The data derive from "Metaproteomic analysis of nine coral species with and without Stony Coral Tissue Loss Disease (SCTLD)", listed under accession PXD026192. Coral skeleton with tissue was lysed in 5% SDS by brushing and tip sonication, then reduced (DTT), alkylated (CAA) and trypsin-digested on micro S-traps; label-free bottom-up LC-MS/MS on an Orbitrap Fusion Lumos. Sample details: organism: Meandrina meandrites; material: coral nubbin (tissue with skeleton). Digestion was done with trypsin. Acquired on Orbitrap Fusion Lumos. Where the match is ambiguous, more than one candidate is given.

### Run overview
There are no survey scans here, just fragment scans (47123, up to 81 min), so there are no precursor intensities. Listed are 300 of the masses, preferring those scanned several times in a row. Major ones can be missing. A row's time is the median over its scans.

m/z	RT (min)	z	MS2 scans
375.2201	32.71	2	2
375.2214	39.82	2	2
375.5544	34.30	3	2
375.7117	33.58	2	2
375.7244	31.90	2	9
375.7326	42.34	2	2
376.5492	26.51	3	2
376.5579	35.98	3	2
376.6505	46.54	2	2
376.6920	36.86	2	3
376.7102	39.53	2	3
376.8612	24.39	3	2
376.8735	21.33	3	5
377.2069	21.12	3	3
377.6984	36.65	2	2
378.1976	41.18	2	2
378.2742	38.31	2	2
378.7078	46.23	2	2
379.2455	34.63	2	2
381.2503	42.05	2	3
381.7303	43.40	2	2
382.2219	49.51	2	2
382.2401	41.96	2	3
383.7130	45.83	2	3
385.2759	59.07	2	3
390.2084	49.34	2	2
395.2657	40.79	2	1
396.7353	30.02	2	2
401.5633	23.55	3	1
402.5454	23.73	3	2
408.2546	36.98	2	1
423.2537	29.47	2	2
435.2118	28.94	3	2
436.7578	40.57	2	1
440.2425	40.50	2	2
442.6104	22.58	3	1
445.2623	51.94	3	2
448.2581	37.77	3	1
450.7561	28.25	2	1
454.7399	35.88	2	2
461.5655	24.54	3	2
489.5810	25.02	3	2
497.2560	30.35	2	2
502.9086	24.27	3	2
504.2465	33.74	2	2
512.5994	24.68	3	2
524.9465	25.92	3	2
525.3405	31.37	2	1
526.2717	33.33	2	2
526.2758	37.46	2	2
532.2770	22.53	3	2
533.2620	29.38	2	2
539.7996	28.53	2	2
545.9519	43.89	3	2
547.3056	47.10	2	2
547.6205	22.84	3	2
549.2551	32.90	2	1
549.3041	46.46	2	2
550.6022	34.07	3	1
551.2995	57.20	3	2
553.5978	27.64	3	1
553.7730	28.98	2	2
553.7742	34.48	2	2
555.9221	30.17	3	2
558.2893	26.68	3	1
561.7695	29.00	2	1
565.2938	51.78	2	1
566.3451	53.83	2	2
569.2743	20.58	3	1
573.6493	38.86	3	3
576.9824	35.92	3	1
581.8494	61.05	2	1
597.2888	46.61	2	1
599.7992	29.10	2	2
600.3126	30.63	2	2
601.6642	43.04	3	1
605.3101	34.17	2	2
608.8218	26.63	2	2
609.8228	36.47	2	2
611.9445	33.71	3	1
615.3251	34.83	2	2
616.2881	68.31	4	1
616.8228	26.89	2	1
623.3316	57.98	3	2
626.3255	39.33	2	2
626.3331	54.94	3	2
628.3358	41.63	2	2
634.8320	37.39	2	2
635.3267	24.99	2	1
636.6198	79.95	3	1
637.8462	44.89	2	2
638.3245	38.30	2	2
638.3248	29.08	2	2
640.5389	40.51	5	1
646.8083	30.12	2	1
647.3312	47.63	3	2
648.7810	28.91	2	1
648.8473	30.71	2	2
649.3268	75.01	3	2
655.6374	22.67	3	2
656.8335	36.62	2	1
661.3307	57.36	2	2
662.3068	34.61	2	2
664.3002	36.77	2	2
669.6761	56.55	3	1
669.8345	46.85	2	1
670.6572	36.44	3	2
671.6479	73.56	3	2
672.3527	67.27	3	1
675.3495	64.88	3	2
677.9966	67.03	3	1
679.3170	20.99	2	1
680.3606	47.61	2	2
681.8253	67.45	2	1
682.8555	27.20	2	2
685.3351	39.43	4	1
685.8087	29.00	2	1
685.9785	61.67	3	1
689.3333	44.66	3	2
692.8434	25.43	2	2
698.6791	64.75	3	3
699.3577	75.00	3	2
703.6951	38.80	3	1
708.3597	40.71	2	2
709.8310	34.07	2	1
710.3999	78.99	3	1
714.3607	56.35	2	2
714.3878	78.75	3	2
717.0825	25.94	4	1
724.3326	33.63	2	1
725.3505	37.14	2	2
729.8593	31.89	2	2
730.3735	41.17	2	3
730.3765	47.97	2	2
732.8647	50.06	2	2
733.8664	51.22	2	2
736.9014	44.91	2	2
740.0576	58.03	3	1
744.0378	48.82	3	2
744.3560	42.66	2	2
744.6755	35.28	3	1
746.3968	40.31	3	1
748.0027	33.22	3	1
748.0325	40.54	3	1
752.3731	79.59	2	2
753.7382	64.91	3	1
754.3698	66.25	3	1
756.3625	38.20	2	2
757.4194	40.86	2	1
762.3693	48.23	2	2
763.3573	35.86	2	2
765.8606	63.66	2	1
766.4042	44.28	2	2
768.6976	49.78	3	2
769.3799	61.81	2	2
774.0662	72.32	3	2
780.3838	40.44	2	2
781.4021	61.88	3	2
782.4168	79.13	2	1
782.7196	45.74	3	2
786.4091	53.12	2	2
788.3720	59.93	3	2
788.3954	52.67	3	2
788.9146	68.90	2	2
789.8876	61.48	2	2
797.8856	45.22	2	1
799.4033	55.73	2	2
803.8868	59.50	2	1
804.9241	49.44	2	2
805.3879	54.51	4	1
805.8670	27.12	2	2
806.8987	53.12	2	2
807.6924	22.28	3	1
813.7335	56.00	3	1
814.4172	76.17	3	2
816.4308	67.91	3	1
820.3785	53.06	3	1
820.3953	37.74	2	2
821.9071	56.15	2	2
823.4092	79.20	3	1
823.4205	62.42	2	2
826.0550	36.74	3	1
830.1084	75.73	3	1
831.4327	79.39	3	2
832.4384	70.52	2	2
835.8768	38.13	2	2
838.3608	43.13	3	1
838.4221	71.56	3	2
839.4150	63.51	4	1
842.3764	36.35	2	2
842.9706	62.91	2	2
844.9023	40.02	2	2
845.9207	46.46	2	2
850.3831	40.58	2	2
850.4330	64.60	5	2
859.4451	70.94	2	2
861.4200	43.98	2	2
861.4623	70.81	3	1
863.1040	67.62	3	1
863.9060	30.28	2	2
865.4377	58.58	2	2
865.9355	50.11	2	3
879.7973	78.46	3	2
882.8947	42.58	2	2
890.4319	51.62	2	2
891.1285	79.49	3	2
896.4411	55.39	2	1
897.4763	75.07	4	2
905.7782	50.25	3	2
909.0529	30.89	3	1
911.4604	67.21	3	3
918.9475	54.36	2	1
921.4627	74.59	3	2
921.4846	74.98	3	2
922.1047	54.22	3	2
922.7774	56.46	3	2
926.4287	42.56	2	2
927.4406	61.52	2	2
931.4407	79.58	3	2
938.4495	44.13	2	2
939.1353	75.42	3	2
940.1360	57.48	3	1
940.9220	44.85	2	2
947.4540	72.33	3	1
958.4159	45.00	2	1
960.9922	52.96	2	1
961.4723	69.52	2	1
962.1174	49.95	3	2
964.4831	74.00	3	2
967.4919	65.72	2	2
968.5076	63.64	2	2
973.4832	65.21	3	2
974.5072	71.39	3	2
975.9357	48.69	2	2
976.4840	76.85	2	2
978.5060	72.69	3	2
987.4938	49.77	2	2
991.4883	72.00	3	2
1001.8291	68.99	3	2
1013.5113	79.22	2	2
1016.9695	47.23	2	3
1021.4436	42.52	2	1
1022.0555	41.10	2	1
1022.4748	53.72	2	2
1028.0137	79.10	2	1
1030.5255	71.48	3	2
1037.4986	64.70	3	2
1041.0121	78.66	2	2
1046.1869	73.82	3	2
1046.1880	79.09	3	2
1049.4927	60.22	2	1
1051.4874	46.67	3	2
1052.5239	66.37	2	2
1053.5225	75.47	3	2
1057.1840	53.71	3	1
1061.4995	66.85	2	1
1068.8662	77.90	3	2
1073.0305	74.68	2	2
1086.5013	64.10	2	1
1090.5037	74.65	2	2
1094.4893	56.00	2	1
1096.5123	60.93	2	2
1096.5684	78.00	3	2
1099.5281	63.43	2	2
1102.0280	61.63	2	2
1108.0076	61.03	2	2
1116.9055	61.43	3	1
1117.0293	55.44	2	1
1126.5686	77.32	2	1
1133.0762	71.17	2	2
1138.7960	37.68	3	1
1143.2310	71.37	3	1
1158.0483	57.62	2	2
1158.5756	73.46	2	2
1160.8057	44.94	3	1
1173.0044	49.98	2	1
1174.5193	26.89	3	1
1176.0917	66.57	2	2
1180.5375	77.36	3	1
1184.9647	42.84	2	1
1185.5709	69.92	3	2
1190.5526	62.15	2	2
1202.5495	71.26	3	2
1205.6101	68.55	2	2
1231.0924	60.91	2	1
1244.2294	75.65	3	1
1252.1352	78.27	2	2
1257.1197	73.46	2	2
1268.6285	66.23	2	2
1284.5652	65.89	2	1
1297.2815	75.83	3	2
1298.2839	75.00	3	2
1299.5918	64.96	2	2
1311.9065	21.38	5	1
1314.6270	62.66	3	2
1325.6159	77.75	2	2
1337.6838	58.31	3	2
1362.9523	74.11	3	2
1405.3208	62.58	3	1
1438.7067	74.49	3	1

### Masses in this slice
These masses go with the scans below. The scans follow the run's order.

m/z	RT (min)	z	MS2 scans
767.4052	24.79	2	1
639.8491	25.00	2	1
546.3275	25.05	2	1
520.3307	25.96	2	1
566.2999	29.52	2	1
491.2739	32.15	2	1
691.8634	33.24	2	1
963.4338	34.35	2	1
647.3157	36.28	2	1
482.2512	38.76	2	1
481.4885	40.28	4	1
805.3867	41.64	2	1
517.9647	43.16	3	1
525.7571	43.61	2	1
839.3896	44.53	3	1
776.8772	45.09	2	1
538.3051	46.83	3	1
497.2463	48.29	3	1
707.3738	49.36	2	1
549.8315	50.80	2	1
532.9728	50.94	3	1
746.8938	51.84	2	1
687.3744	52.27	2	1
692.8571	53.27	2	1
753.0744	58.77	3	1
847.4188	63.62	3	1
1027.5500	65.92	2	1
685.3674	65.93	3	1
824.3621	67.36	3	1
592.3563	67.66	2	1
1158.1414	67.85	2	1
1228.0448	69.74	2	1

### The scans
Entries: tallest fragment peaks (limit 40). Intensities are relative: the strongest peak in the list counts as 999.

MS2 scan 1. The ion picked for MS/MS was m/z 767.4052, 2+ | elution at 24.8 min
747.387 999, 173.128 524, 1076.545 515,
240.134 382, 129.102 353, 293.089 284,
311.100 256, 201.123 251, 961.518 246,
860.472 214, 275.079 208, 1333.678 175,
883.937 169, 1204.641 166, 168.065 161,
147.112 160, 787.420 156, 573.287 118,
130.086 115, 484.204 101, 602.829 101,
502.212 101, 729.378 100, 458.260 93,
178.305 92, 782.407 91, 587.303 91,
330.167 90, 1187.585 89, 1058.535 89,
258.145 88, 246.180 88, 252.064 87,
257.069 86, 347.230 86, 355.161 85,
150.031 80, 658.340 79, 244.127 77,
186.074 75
Best hit: TVEKN[Deamidated]TLPSSETVK
Certainty: 99%
Peak annotations: 747.39 y7 | 173.13 a2 | 1076.55 y10 | 240.13 internal EK-H2O | 129.10 y1-H2O | 201.12 b2 | 961.52 y9 | 860.47 y8 | 1333.68 y12 | 1204.64 y11 | 147.11 y1 | 787.42 b7 | 573.29 b5 | 130.09 y1-NH3 | 602.83 y11(2+) | 502.21 internal PSSET | 729.38 y7-H2O | 458.26 b4 | 330.17 b3 | 1187.59 b11 | 1058.54 b10 | 258.15 internal EK | 246.18 y2 | 347.23 y3 | 658.34 y12-H2O(2+) | 244.13 internal KN[Deamidated]

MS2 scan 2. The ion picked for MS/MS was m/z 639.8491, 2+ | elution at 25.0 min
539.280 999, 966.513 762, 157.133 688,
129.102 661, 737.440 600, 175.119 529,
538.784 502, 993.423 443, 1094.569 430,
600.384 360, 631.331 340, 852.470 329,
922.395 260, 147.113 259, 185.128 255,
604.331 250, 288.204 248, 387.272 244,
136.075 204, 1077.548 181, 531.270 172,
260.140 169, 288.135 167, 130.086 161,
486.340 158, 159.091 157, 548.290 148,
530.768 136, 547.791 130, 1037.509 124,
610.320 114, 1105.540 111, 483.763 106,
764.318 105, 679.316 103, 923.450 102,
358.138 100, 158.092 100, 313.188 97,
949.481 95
Best hit: ALQNNHDVVLR
Certainty: 99%
Peak annotations: 539.28 y9-NH3(2+) | 966.51 y8 | 157.13 a2 | 175.12 y1 | 538.78 y9-H2O(2+) | 1094.57 y9 | 631.33 p-NH3(2+) | 852.47 y7 | 185.13 b2 | 604.33 y10(2+) | 288.20 y2 | 387.27 y3 | 1077.55 y9-NH3 | 486.34 y4 | 548.29 y9(2+) isotope | 547.79 y9(2+) | 483.76 y8(2+) | 158.09 y1-NH3 | 313.19 b3 | 949.48 y8-NH3

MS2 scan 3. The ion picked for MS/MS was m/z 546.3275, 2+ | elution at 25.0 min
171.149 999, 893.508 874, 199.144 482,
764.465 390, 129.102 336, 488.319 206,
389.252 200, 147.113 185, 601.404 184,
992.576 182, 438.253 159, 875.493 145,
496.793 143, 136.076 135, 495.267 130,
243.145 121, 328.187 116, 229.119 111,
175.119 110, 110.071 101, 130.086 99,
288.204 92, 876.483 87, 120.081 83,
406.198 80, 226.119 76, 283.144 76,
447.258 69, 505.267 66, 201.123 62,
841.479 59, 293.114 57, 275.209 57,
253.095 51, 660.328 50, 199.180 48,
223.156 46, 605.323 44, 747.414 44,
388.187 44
Best hit: VVEYLVNKK
Certainty: 99%
Peak annotations: 171.15 a2 | 893.51 y7 | 199.14 b2 | 764.47 y6 | 129.10 y1-H2O | 488.32 y4 | 389.25 y3 | 147.11 y1 | 601.40 y5 | 992.58 y8 | 438.25 y7-H2O(2+) | 875.49 y7-H2O | 496.79 y8(2+) | 136.08 immonium Y | 243.15 internal NK | 328.19 b3 | 229.12 internal VE | 130.09 y1-NH3 | 876.48 y7-NH3 | 406.20 internal EYL | 447.26 y7(2+) | 505.27 internal VEYL | 201.12 internal VE-CO | 293.11 internal EY | 275.21 y2 | 388.19 internal EYL-H2O

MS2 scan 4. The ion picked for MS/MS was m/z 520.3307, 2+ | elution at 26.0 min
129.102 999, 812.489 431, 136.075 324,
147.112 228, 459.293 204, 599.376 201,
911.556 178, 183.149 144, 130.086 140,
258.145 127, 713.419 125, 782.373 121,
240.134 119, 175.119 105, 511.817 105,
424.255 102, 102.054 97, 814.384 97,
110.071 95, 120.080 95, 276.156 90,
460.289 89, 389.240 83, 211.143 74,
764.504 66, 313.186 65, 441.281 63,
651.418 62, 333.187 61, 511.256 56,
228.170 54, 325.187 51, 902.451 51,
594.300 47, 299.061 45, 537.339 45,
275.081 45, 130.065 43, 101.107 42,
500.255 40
Best hit: KVVNPLIEK
Certainty: 99%
Peak annotations: 129.10 y1-H2O | 812.49 y7 | 147.11 y1 | 599.38 y5 | 911.56 y8 | 130.09 y1-NH3 | 258.15 y2-H2O | 713.42 y6 | 511.82 p-NH3(2+) | 424.26 b4-NH3 | 102.05 immonium E | 276.16 y2 | 389.24 y3 | 211.14 b2-NH3 | 764.50 b7 | 313.19 internal VVN | 441.28 b4 | 651.42 b6 | 228.17 b2 | 325.19 internal NPL | 101.11 a1

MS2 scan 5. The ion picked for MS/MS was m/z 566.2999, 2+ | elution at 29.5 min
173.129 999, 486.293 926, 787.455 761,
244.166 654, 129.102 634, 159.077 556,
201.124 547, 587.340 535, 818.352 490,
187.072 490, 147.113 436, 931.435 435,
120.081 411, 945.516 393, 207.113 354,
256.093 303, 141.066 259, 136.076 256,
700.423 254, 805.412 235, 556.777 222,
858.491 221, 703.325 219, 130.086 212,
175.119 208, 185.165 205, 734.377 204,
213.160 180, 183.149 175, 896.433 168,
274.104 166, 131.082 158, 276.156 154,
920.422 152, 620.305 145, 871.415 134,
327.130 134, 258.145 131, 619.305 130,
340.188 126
Best hit: GESASITPLEK
Certainty: 99%
Peak annotations: 173.13 internal SI-CO | 486.29 y4 | 787.46 y7 | 129.10 y1-H2O | 159.08 a2 | 201.12 internal SI | 587.34 y5 | 187.07 b2 | 147.11 y1 | 945.52 y9 | 256.09 b3-H2O | 700.42 y6 | 858.49 y8 | 130.09 y1-NH3 | 274.10 b3 | 276.16 y2 | 327.13 b4-H2O | 258.15 y2-H2O | 340.19 internal PLE

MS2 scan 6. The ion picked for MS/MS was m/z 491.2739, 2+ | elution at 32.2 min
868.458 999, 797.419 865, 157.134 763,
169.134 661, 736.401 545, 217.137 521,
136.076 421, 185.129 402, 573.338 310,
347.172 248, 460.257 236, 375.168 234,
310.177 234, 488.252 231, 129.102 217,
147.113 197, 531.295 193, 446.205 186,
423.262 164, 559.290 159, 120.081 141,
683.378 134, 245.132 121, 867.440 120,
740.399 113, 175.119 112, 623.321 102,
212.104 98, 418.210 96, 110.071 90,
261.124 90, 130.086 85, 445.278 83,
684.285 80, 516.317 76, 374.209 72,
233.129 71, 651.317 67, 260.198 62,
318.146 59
Best hit: IAGGPYIYK
Certainty: 99%
Peak annotations: 868.46 y8 | 797.42 y7 | 157.13 a2 | 136.08 immonium Y | 185.13 b2 | 375.17 internal GGPY | 310.18 y2 | 129.10 y1-H2O | 147.11 y1 | 531.30 a6 | 423.26 y3 | 559.29 b6 | 683.38 y5 | 740.40 y6 | 212.10 internal GGP | 261.12 internal PY | 130.09 y1-NH3 | 374.21 internal PYI | 233.13 internal PY-CO | 318.15 internal GPY

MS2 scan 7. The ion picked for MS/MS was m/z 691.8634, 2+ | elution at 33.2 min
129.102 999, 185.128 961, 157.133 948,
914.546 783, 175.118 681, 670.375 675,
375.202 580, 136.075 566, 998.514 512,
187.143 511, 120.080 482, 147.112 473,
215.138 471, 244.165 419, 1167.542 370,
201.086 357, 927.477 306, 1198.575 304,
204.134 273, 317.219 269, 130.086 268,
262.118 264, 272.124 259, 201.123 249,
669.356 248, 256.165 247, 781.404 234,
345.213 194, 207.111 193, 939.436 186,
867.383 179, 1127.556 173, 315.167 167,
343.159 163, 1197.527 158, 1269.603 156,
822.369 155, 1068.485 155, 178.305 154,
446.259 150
Best hit: LAAEAEQPDLTPK
Certainty: 99%
Peak annotations: 129.10 y1-H2O | 185.13 b2 | 157.13 a2 | 670.38 y6 | 998.51 y9 | 147.11 y1 | 244.17 y2 | 927.48 y8 | 130.09 y1-NH3 | 272.12 internal AAE | 256.17 b3 | 781.40 y7-NH3 | 345.21 y3 | 1127.56 y10 | 343.16 internal AAEA

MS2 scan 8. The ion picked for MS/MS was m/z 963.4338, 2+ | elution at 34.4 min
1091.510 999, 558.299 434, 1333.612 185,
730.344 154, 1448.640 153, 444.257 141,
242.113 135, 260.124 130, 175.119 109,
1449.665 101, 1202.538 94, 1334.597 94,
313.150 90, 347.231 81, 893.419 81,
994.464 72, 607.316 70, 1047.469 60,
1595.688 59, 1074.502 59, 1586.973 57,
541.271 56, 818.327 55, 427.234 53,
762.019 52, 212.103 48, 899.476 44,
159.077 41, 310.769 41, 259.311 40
Best hit: TGTAFDNQPTYGDNPTAR
Certainty: 99%
Peak annotations: 1091.51 y10 | 558.30 y5 | 1333.61 y12 | 730.34 y7 | 1448.64 y13 | 444.26 y4 | 242.11 b3-H2O | 260.12 b3 | 175.12 y1 | 1202.54 y11-NH3 | 313.15 b4-H2O | 893.42 y8 | 994.46 y9 | 541.27 y5-NH3 | 818.33 b8-NH3 | 427.23 y4-NH3 | 212.10 internal NP | 159.08 b2

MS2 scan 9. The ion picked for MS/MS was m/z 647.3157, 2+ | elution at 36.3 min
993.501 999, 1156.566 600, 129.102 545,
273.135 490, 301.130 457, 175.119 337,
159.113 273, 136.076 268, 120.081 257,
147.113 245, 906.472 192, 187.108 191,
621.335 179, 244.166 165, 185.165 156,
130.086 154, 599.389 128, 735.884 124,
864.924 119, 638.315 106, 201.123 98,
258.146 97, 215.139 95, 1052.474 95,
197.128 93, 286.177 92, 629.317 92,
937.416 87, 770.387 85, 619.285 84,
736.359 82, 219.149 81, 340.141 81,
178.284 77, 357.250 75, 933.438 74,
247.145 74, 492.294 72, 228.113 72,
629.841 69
Best hit: HYSGLDEAVFR
Certainty: 99%
Peak annotations: 993.50 y9 | 1156.57 y10 | 273.14 a2 | 301.13 b2 | 175.12 y1 | 136.08 immonium Y | 120.08 immonium F | 906.47 y8 | 621.34 y5 | 638.32 p-H2O(2+) | 258.15 internal SGL | 736.36 y6 | 219.15 internal VF-CO | 247.15 internal VF | 492.29 y4

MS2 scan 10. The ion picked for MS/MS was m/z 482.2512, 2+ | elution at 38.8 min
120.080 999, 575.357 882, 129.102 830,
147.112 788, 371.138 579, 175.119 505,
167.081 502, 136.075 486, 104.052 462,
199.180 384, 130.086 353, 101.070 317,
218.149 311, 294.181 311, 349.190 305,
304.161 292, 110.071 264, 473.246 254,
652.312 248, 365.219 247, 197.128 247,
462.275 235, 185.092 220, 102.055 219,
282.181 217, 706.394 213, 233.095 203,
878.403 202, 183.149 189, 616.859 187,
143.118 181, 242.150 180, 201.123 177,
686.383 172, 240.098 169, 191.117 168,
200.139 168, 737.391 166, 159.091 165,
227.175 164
Best hit: QEMPLAFK
Certainty: 99%
Peak annotations: 120.08 immonium F | 575.36 y5 | 129.10 y1-H2O | 147.11 y1 | 371.14 b3-H2O | 104.05 immonium M | 130.09 y1-NH3 | 101.07 a1 | 294.18 y2 | 473.25 p-H2O(2+) | 652.31 b6-H2O | 365.22 y3 | 102.06 immonium E | 282.18 internal PLA | 706.39 y6 | 240.10 b2-H2O

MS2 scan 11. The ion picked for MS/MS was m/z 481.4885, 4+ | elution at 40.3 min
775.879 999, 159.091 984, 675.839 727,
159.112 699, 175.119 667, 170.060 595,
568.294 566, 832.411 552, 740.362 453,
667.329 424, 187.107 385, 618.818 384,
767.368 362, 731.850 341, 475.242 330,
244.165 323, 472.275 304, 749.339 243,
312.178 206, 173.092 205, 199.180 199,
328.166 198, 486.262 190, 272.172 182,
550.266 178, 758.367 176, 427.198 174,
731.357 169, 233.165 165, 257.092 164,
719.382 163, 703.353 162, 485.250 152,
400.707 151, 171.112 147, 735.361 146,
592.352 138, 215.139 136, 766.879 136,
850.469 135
Best hit: WSVAENTFRPPYYHR
Certainty: 99%
Peak annotations: 775.88 y12(2+) | 159.09 immonium W | 675.84 y10(2+) | 159.11 internal SV-CO | 175.12 y1 | 568.29 y8(2+) | 832.41 y6 | 740.36 y11(2+) | 667.33 y10-NH3(2+) | 187.11 internal SV | 618.82 y9(2+) | 767.37 y12-NH3(2+) | 731.85 y11-NH3(2+) | 475.24 y3 | 312.18 y2 | 731.36 y11-H2O(2+) | 171.11 internal VA | 735.36 y5 | 766.88 y12-H2O(2+)

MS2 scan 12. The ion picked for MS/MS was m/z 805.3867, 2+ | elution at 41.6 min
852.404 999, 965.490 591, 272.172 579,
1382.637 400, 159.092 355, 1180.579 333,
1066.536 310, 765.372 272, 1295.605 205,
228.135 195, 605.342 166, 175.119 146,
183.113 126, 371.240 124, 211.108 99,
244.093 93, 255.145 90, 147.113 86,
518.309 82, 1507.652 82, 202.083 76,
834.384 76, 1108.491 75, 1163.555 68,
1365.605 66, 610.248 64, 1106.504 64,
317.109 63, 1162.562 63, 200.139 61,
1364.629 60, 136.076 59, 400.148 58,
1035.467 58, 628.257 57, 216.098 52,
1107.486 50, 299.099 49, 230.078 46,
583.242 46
Best hit: LNSDNTLSC[Carbamidomethyl]SFVPR
Certainty: 99%
Peak annotations: 852.40 y7 | 965.49 y8 | 272.17 y2 | 1382.64 y12 | 1180.58 y10 | 1066.54 y9 | 765.37 y6 | 1295.61 y11 | 228.14 b2 | 605.34 y5 | 175.12 y1 | 371.24 y3 | 211.11 b2-NH3 | 255.15 y2-NH3 | 518.31 y4 | 202.08 internal NS | 1163.56 y10-NH3 | 1365.61 y12-NH3 | 317.11 internal NSD | 1162.56 y10-H2O | 200.14 a2 | 1364.63 y12-H2O | 628.26 b6-NH3 | 216.10 internal NT | 299.10 internal NSD-H2O | 230.08 internal DN

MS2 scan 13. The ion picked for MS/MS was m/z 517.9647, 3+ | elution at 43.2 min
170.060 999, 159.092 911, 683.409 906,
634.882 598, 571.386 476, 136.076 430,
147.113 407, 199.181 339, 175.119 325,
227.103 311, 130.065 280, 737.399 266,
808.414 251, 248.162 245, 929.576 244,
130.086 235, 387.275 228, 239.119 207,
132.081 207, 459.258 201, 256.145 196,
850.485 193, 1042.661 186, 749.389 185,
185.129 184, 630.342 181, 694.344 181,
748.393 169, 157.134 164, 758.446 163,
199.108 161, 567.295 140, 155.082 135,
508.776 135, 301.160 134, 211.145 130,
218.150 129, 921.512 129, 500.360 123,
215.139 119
Best hit: WPPEITEKPLLTK
Certainty: 99%
Peak annotations: 159.09 immonium W | 683.41 y12(2+) | 634.88 y11(2+) | 571.39 y5 | 147.11 y1 | 248.16 y2 | 929.58 y8 | 130.09 y1-NH3 | 256.15 a2 | 1042.66 y9

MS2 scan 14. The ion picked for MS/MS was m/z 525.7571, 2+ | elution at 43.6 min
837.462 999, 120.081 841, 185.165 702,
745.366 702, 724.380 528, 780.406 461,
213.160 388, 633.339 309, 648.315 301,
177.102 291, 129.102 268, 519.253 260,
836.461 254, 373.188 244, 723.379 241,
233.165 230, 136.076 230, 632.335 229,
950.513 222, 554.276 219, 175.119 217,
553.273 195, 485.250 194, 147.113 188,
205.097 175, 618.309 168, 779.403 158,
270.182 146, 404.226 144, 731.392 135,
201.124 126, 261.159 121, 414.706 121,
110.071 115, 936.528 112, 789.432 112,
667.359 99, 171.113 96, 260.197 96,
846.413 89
Best hit: GFTPYYFR
Certainty: 90%
Peak annotations: 120.08 immonium F | 745.37 y5 | 648.32 y4 | 177.10 a2 | 373.19 y5(2+) | 136.08 immonium Y | 175.12 y1 | 485.25 y3 | 205.10 b2 | 414.71 y6-H2O(2+) | 846.41 y6

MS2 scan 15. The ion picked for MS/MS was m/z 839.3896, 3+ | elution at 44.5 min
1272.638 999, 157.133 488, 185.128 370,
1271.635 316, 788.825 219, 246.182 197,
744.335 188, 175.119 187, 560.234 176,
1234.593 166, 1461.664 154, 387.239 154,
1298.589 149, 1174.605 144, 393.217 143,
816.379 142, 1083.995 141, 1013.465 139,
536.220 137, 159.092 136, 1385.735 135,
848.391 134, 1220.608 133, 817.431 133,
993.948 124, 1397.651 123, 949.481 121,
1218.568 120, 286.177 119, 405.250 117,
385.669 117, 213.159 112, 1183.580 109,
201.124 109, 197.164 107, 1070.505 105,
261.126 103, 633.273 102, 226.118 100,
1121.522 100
Best hit: AITPMGTFPHYGEVNEDYVM[Oxidation]VK picked at isotope +2
Certainty: 90%
Peak annotations: 157.13 a2 | 185.13 b2 | 246.18 y2 | 1234.59 y11-CH4SO | 1461.66 y12 | 1298.59 y11 | 393.22 y3 | 1013.47 y8 | 848.39 y14(2+) | 286.18 b3

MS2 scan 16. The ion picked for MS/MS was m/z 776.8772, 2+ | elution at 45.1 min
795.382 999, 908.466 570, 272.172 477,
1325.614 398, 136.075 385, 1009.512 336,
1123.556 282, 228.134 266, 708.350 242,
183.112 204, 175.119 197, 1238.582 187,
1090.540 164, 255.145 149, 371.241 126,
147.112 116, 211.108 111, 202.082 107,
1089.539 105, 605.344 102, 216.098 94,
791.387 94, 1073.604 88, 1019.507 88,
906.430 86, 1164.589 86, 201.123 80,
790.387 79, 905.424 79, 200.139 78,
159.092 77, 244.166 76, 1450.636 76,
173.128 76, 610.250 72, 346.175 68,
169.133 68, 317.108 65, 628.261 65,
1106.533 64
Compared with scan 12, the neutral mass is about 57.02 Da lighter. Shared peaks include that scan's b2, y1, y2, y3 and y5. Moved by the same mass: that scan's y6 to 708.35, y7 to 795.38, y8 to 908.47, y9 to 1009.51, y10 to 1123.56.
Best hit: LNSDNTLSCSFVPR
Certainty: 99%
Peak annotations: 795.38 y7 | 908.47 y8 | 272.17 y2 | 1325.61 y12 | 1009.51 y9 | 1123.56 y10 | 228.13 b2 | 708.35 y6 | 183.11 internal LS-H2O | 175.12 y1 | 1238.58 y11 | 255.15 y2-NH3 | 371.24 y3 | 211.11 b2-NH3 | 202.08 internal NS | 605.34 y5 | 216.10 internal NT | 201.12 internal LS | 200.14 a2 | 173.13 internal LS-CO | 317.11 internal NSD | 628.26 b6-NH3 | 1106.53 y10-NH3

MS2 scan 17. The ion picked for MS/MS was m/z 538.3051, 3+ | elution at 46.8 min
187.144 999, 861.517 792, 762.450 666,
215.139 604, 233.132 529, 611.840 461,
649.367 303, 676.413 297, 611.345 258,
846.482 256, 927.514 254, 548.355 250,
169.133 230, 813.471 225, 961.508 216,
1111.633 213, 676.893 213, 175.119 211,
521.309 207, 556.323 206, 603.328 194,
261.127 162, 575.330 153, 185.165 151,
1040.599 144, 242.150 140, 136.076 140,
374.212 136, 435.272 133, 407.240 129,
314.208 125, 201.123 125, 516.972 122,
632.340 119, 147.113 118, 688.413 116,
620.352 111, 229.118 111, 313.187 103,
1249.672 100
Best hit: M[Oxidation]LIQALNHQLFIR
Certainty: 99%
Peak annotations: 233.13 a2 | 611.84 y10-NH3(2+) | 676.41 y5 | 927.51 y7 | 548.36 y4 | 813.47 y6 | 1111.63 y9 | 676.89 y11(2+) | 175.12 y1 | 556.32 y9(2+) | 261.13 b2 | 1040.60 y8 | 374.21 b3 | 435.27 y3 | 407.24 y6(2+) | 516.97 p-CH4SO(3+) | 620.35 y10(2+) | 313.19 internal IQA

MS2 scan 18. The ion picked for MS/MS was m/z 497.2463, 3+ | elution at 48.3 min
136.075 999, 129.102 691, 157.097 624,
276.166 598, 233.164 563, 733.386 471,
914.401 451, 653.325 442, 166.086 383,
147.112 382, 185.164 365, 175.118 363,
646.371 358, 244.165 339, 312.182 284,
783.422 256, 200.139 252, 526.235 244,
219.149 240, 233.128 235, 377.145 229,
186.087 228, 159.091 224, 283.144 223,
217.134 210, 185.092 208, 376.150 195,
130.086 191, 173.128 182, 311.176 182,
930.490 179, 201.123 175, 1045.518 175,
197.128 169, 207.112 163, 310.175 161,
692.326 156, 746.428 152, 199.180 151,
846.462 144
Best hit: SPPYDFHMLNLR
Certainty: 99%
Peak annotations: 136.08 immonium Y | 157.10 a2 | 653.33 y10(2+) | 175.12 y1 | 646.37 y5 | 783.42 y6 | 185.09 b2 | 376.15 internal PYD | 930.49 y7 | 1045.52 y8

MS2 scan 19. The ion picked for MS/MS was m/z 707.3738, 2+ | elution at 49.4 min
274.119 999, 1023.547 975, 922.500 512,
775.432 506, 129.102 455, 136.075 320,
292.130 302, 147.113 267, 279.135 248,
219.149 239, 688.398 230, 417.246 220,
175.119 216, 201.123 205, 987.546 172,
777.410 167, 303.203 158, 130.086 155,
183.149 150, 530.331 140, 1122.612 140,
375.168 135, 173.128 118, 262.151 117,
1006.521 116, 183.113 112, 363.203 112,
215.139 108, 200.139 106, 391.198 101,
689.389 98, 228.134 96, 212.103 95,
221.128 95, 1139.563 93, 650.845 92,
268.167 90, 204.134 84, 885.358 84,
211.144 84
Best hit: GSFVTFSSALNGVK
Certainty: 99%
Peak annotations: 274.12 b3-H2O | 1023.55 y10 | 922.50 y9 | 775.43 y8 | 129.10 y1-H2O | 292.13 b3 | 147.11 y1 | 688.40 y7 | 417.25 y4 | 201.12 internal VT | 303.20 y3 | 130.09 y1-NH3 | 530.33 y5 | 1122.61 y11 | 173.13 internal VT-CO | 1006.52 y10-NH3 | 183.11 internal VT-H2O | 363.20 a4 | 200.14 internal LN-CO | 391.20 b4 | 228.13 internal LN

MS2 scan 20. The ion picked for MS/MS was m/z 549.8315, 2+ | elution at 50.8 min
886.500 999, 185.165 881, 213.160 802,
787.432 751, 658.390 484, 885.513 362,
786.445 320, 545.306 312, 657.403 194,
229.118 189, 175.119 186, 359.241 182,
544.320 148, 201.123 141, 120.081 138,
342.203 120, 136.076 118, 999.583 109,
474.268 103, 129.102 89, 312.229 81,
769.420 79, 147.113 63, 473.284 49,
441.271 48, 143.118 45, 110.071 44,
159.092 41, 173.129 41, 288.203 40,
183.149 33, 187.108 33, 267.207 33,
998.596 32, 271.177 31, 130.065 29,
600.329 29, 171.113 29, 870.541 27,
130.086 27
Best hit: LVVEPTKSPK picked at isotope +1
Certainty: 50%
Also possible: VIVISGPTGAGK [15%]
The fragments do not clearly separate these candidates.
Peak annotations (top candidate): 185.17 a2 | 213.16 b2 | 885.51 y8 | 786.45 y7 | 129.10 y1-H2O | 312.23 b3 | 147.11 y1 | 441.27 b4 | 130.09 y1-NH3

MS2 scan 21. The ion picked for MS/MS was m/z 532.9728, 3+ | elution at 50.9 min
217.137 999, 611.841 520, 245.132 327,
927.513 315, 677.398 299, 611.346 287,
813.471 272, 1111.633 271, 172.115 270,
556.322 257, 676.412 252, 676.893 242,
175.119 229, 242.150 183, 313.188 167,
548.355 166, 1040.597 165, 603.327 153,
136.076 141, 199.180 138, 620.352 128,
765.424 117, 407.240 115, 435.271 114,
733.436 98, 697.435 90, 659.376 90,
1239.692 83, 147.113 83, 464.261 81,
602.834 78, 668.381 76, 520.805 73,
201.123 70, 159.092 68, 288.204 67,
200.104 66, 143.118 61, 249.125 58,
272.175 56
Compared with scan 17, this peptide measures about 16.00 Da lighter. The peaks in common include that scan's y6, y6(2+), y7, y8, y9, y9(2+), y10(2+) and y11(2+). Moved by the same mass: scan 17's b2 to 245.13.
Best hit: MLIQALNHQLFIR
Certainty: 99%
Peak annotations: 217.14 a2 | 611.84 y10-NH3(2+) | 245.13 b2 | 927.51 y7 | 677.40 y11(2+) isotope | 813.47 y6 | 1111.63 y9 | 556.32 y9(2+) | 676.41 y5 | 676.89 y11(2+) | 175.12 y1 | 242.15 internal IQ | 313.19 internal IQA | 548.36 y4 | 1040.60 y8 | 620.35 y10(2+) | 407.24 y6(2+) | 435.27 y3 | 733.44 y12(2+) | 1239.69 y10 | 464.26 y7(2+) | 668.38 y11-NH3(2+) | 520.81 y8(2+) | 288.20 y2 | 200.10 internal QA

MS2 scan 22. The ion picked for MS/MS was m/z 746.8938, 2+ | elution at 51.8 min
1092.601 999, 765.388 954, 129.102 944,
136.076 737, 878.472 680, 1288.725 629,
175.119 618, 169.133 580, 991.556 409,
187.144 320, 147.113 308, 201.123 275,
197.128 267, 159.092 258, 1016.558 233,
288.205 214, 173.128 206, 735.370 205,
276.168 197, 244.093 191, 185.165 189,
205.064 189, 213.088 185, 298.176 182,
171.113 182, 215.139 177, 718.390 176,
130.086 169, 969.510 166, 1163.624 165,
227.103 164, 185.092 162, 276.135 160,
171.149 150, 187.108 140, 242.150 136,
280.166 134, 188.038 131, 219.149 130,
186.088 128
Best hit: GM[Oxidation]PVTLIGESVFAR
Certainty: 99%
Peak annotations: 1092.60 y10 | 765.39 y7 | 878.47 y8 | 1288.73 y12 | 175.12 y1 | 991.56 y9 | 205.06 b2 | 298.18 internal PVT | 718.39 y13(2+) | 280.17 internal PVT-H2O

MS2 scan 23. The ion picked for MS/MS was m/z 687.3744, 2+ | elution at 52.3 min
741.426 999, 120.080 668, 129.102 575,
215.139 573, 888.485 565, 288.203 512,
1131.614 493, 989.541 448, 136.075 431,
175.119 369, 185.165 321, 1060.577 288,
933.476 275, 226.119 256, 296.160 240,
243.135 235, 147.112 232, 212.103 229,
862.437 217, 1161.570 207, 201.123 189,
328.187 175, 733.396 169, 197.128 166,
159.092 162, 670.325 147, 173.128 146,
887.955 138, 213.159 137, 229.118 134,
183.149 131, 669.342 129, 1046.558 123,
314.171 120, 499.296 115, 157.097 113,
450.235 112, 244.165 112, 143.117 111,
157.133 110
Best hit: LVDLAEYAPNLR
Certainty: 99%
Peak annotations: 288.20 y2 | 136.08 immonium Y | 175.12 y1 | 185.17 a2 | 933.48 y8 | 296.16 internal LAE-H2O | 862.44 y7 | 328.19 b3 | 733.40 y6 | 213.16 b2 | 1046.56 y9 | 314.17 internal LAE | 499.30 y4

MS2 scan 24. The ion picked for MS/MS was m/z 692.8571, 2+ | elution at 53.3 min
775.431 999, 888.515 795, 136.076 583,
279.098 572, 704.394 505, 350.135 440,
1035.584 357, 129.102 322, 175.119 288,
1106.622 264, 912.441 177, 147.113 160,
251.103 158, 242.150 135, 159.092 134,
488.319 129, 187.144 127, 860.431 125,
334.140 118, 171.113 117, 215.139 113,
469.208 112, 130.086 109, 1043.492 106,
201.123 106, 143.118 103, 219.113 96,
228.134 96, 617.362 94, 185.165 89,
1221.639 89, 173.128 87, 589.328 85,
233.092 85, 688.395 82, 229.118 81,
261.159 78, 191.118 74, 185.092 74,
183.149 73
Best hit: unassigned

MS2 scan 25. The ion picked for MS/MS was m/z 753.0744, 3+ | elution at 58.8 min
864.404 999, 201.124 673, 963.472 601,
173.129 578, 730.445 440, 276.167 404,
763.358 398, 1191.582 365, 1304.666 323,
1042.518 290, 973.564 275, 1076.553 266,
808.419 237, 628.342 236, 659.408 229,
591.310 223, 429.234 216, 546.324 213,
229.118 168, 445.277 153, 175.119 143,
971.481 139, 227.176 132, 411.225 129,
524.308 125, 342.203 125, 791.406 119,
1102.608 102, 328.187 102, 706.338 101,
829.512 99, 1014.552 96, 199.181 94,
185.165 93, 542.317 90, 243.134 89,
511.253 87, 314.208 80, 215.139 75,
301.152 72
Best hit: LGPDQPTVYALEGSVAITGAAVK
Certainty: 99%
Peak annotations: 730.45 y8 | 1042.52 b10 | 973.56 y11 | 808.42 b8 | 659.41 y7 | 546.32 y6 | 445.28 y5 | 971.48 b9 | 1102.61 y12 | 829.51 y9 | 511.25 b5 | 301.15 internal TGAA

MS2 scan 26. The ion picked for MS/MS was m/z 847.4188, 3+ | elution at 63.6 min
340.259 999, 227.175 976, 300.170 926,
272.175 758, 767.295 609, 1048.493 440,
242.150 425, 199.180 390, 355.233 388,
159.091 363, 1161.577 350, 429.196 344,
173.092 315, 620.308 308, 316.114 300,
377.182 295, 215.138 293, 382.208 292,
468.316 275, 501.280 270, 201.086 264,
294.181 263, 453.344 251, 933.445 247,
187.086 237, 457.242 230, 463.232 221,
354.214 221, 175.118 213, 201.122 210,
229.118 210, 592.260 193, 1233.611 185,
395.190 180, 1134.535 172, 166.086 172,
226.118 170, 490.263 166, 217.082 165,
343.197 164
Best hit: FKGPAPPGDGN[Deamidated]PDIIEEAIYYFK picked at isotope +1
Certainty: 55%
Peak annotations: 620.31 y4 | 501.28 b5 | 294.18 y2 | 457.24 y3

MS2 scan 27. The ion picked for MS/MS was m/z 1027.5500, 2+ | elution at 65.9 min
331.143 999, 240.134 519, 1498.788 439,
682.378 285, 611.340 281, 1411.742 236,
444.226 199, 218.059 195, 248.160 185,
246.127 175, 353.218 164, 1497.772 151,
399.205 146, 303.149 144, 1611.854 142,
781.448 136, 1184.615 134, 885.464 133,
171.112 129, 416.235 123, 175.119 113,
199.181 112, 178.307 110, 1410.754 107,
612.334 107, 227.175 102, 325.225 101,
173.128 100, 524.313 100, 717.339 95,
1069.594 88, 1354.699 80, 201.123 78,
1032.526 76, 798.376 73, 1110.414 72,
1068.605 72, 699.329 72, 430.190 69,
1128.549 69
Best hit: IGC[Carbamidomethyl]LLSGGLDSSLVASYLTK
Certainty: 99%
Peak annotations: 331.14 b3 | 682.38 y6 | 611.34 y5 | 444.23 b4 | 218.06 internal GC[Carbamidomethyl] | 248.16 y2 | 1497.77 y15 | 303.15 a3 | 781.45 y7 | 171.11 b2 | 416.24 a4 | 199.18 internal LL-CO | 1410.75 y14 | 227.18 internal LL | 173.13 internal LS-CO | 524.31 y4 | 1354.70 b14-H2O | 201.12 internal LS | 1068.61 y10

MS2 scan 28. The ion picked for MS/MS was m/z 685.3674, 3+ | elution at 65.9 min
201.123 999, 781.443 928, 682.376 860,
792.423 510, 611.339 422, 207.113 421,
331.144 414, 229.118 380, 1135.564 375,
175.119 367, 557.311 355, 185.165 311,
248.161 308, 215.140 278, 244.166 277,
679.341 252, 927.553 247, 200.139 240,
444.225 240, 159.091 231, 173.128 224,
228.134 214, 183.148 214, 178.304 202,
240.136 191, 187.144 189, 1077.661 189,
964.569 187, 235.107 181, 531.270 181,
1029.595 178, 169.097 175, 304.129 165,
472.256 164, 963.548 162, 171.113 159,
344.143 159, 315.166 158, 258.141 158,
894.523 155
The same neutral mass as scan 27, at another charge and at about the same time. Recurring here: that scan's b2, b3, b4, y2, y5, y6 and y7.
Best hit: IGC[Carbamidomethyl]LLSGGLDSSLVASYLTK
Certainty: 90%
Peak annotations: 781.44 y7 | 682.38 y6 | 611.34 y5 | 331.14 b3 | 557.31 b5 | 248.16 y2 | 444.23 b4 | 228.13 internal GGL | 963.55 y9-H2O | 171.11 b2 | 315.17 internal LSGG | 894.52 y8

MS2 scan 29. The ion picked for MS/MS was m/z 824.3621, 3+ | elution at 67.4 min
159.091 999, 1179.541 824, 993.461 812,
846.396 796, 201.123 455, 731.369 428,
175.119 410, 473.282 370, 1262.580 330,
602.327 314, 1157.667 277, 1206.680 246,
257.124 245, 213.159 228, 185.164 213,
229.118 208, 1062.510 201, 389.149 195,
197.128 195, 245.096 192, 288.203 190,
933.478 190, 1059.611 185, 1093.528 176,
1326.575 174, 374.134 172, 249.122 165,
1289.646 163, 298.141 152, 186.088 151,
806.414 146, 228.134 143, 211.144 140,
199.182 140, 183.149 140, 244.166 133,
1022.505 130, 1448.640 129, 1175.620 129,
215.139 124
Best hit: VEC[Carbamidomethyl]VGDDIAWM[Oxidation]WFDEEGQLR
Certainty: 99%
Peak annotations: 159.09 immonium W | 1179.54 y9 | 993.46 y8 | 846.40 y7 | 201.12 a2 | 731.37 y6 | 175.12 y1 | 473.28 y4 | 1262.58 y10-CH4SO | 602.33 y5 | 229.12 b2 | 389.15 b3 | 288.20 y2 | 1326.58 y10 | 186.09 internal GQ

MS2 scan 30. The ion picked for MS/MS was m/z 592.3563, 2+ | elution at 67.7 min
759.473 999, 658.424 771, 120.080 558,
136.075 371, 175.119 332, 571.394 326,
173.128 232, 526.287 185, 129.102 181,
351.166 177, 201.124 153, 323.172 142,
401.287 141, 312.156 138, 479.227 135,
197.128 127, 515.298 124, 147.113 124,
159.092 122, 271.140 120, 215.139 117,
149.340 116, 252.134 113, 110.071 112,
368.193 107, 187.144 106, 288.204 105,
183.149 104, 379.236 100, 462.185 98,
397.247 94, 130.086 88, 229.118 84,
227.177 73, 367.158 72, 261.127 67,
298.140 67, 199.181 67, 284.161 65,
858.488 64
Best hit: [Gln->pyro-Glu]-QLSLTSGLLIR
Certainty: 99%
Peak annotations: 759.47 y7 | 658.42 y6 | 175.12 y1 | 571.39 y5 | 173.13 internal LS-CO | 526.29 b5 | 201.12 internal LS | 401.29 y3 | 312.16 b3 | 197.13 a2 | 215.14 internal LT | 187.14 internal LT-CO | 288.20 y2 | 227.18 internal LL | 199.18 internal LL-CO | 284.16 a3

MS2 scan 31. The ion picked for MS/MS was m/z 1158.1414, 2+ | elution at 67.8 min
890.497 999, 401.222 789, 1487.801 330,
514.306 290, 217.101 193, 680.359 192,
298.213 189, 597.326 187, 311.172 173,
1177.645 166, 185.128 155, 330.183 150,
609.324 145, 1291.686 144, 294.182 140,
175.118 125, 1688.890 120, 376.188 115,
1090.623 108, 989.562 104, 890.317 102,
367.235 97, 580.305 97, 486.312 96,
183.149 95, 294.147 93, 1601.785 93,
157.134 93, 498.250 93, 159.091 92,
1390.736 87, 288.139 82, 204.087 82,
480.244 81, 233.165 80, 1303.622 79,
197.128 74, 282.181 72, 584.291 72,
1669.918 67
Best hit: unidentified

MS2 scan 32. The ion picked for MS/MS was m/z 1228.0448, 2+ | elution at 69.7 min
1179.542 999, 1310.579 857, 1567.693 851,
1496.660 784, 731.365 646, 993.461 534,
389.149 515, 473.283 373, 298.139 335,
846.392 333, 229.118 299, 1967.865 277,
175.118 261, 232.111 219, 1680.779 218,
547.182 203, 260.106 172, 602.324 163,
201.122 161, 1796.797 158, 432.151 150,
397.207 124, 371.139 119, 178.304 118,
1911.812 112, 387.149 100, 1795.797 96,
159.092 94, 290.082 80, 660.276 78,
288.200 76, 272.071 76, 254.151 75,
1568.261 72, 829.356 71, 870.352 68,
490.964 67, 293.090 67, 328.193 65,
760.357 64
Relative to scan 29, this peptide measures about 15.99 Da lighter. The peaks in common include scan 29's y1, y2, y4, y5, y6, y7, y8 and y9. Shifted by that mass: that scan's y10 to 1310.58.
Best hit: VEC[Carbamidomethyl]VGDDIAWMWFDEEGQLR
Certainty: 99%
Peak annotations: 1179.54 y9 | 1310.58 y10 | 1567.69 y12 | 1496.66 y11 | 731.37 y6 | 993.46 y8 | 389.15 b3 | 473.28 y4 | 846.39 y7 | 229.12 b2 | 1967.87 y16 | 175.12 y1 | 232.11 internal C[Carbamidomethyl]V-CO | 1680.78 y13 | 260.11 internal C[Carbamidomethyl]V | 602.32 y5 | 201.12 a2 | 1796.80 y14 isotope | 432.15 internal C[Carbamidomethyl]VGD | 371.14 b3-H2O | 387.15 internal VGDD | 1795.80 y14 | 159.09 immonium W | 290.08 internal EC[Carbamidomethyl] | 288.20 y2 | 272.07 internal EC[Carbamidomethyl]-H2O

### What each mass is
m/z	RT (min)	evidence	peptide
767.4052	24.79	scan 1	TVEKN[Deamidated]TLPSSETVK
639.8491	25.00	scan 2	ALQNNHDVVLR
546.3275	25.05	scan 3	VVEYLVNKK
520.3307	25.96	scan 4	KVVNPLIEK
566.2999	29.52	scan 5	GESASITPLEK
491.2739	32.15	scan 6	IAGGPYIYK
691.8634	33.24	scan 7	LAAEAEQPDLTPK
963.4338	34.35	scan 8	TGTAFDNQPTYGDNPTAR
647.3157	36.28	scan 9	HYSGLDEAVFR
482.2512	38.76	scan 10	QEMPLAFK
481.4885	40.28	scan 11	WSVAENTFRPPYYHR
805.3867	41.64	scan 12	LNSDNTLSC[Carbamidomethyl]SFVPR
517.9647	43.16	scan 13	WPPEITEKPLLTK
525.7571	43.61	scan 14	GFTPYYFR
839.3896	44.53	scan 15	AITPMGTFPHYGEVNEDYVM[Oxidation]VK picked at isotope +2
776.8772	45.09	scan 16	LNSDNTLSCSFVPR
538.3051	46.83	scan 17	M[Oxidation]LIQALNHQLFIR
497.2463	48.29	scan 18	SPPYDFHMLNLR
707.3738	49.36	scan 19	GSFVTFSSALNGVK
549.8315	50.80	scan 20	LVVEPTKSPK picked at isotope +1 (uncertain)
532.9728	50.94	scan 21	MLIQALNHQLFIR
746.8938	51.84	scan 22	GM[Oxidation]PVTLIGESVFAR
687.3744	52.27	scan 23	LVDLAEYAPNLR
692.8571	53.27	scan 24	unknown
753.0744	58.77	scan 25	LGPDQPTVYALEGSVAITGAAVK
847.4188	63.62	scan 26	FKGPAPPGDGN[Deamidated]PDIIEEAIYYFK picked at isotope +1 (uncertain)
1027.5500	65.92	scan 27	IGC[Carbamidomethyl]LLSGGLDSSLVASYLTK
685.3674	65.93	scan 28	IGC[Carbamidomethyl]LLSGGLDSSLVASYLTK
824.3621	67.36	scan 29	VEC[Carbamidomethyl]VGDDIAWM[Oxidation]WFDEEGQLR
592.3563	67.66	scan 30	[Gln->pyro-Glu]-QLSLTSGLLIR
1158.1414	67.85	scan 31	unknown
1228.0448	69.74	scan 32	VEC[Carbamidomethyl]VGDDIAWMWFDEEGQLR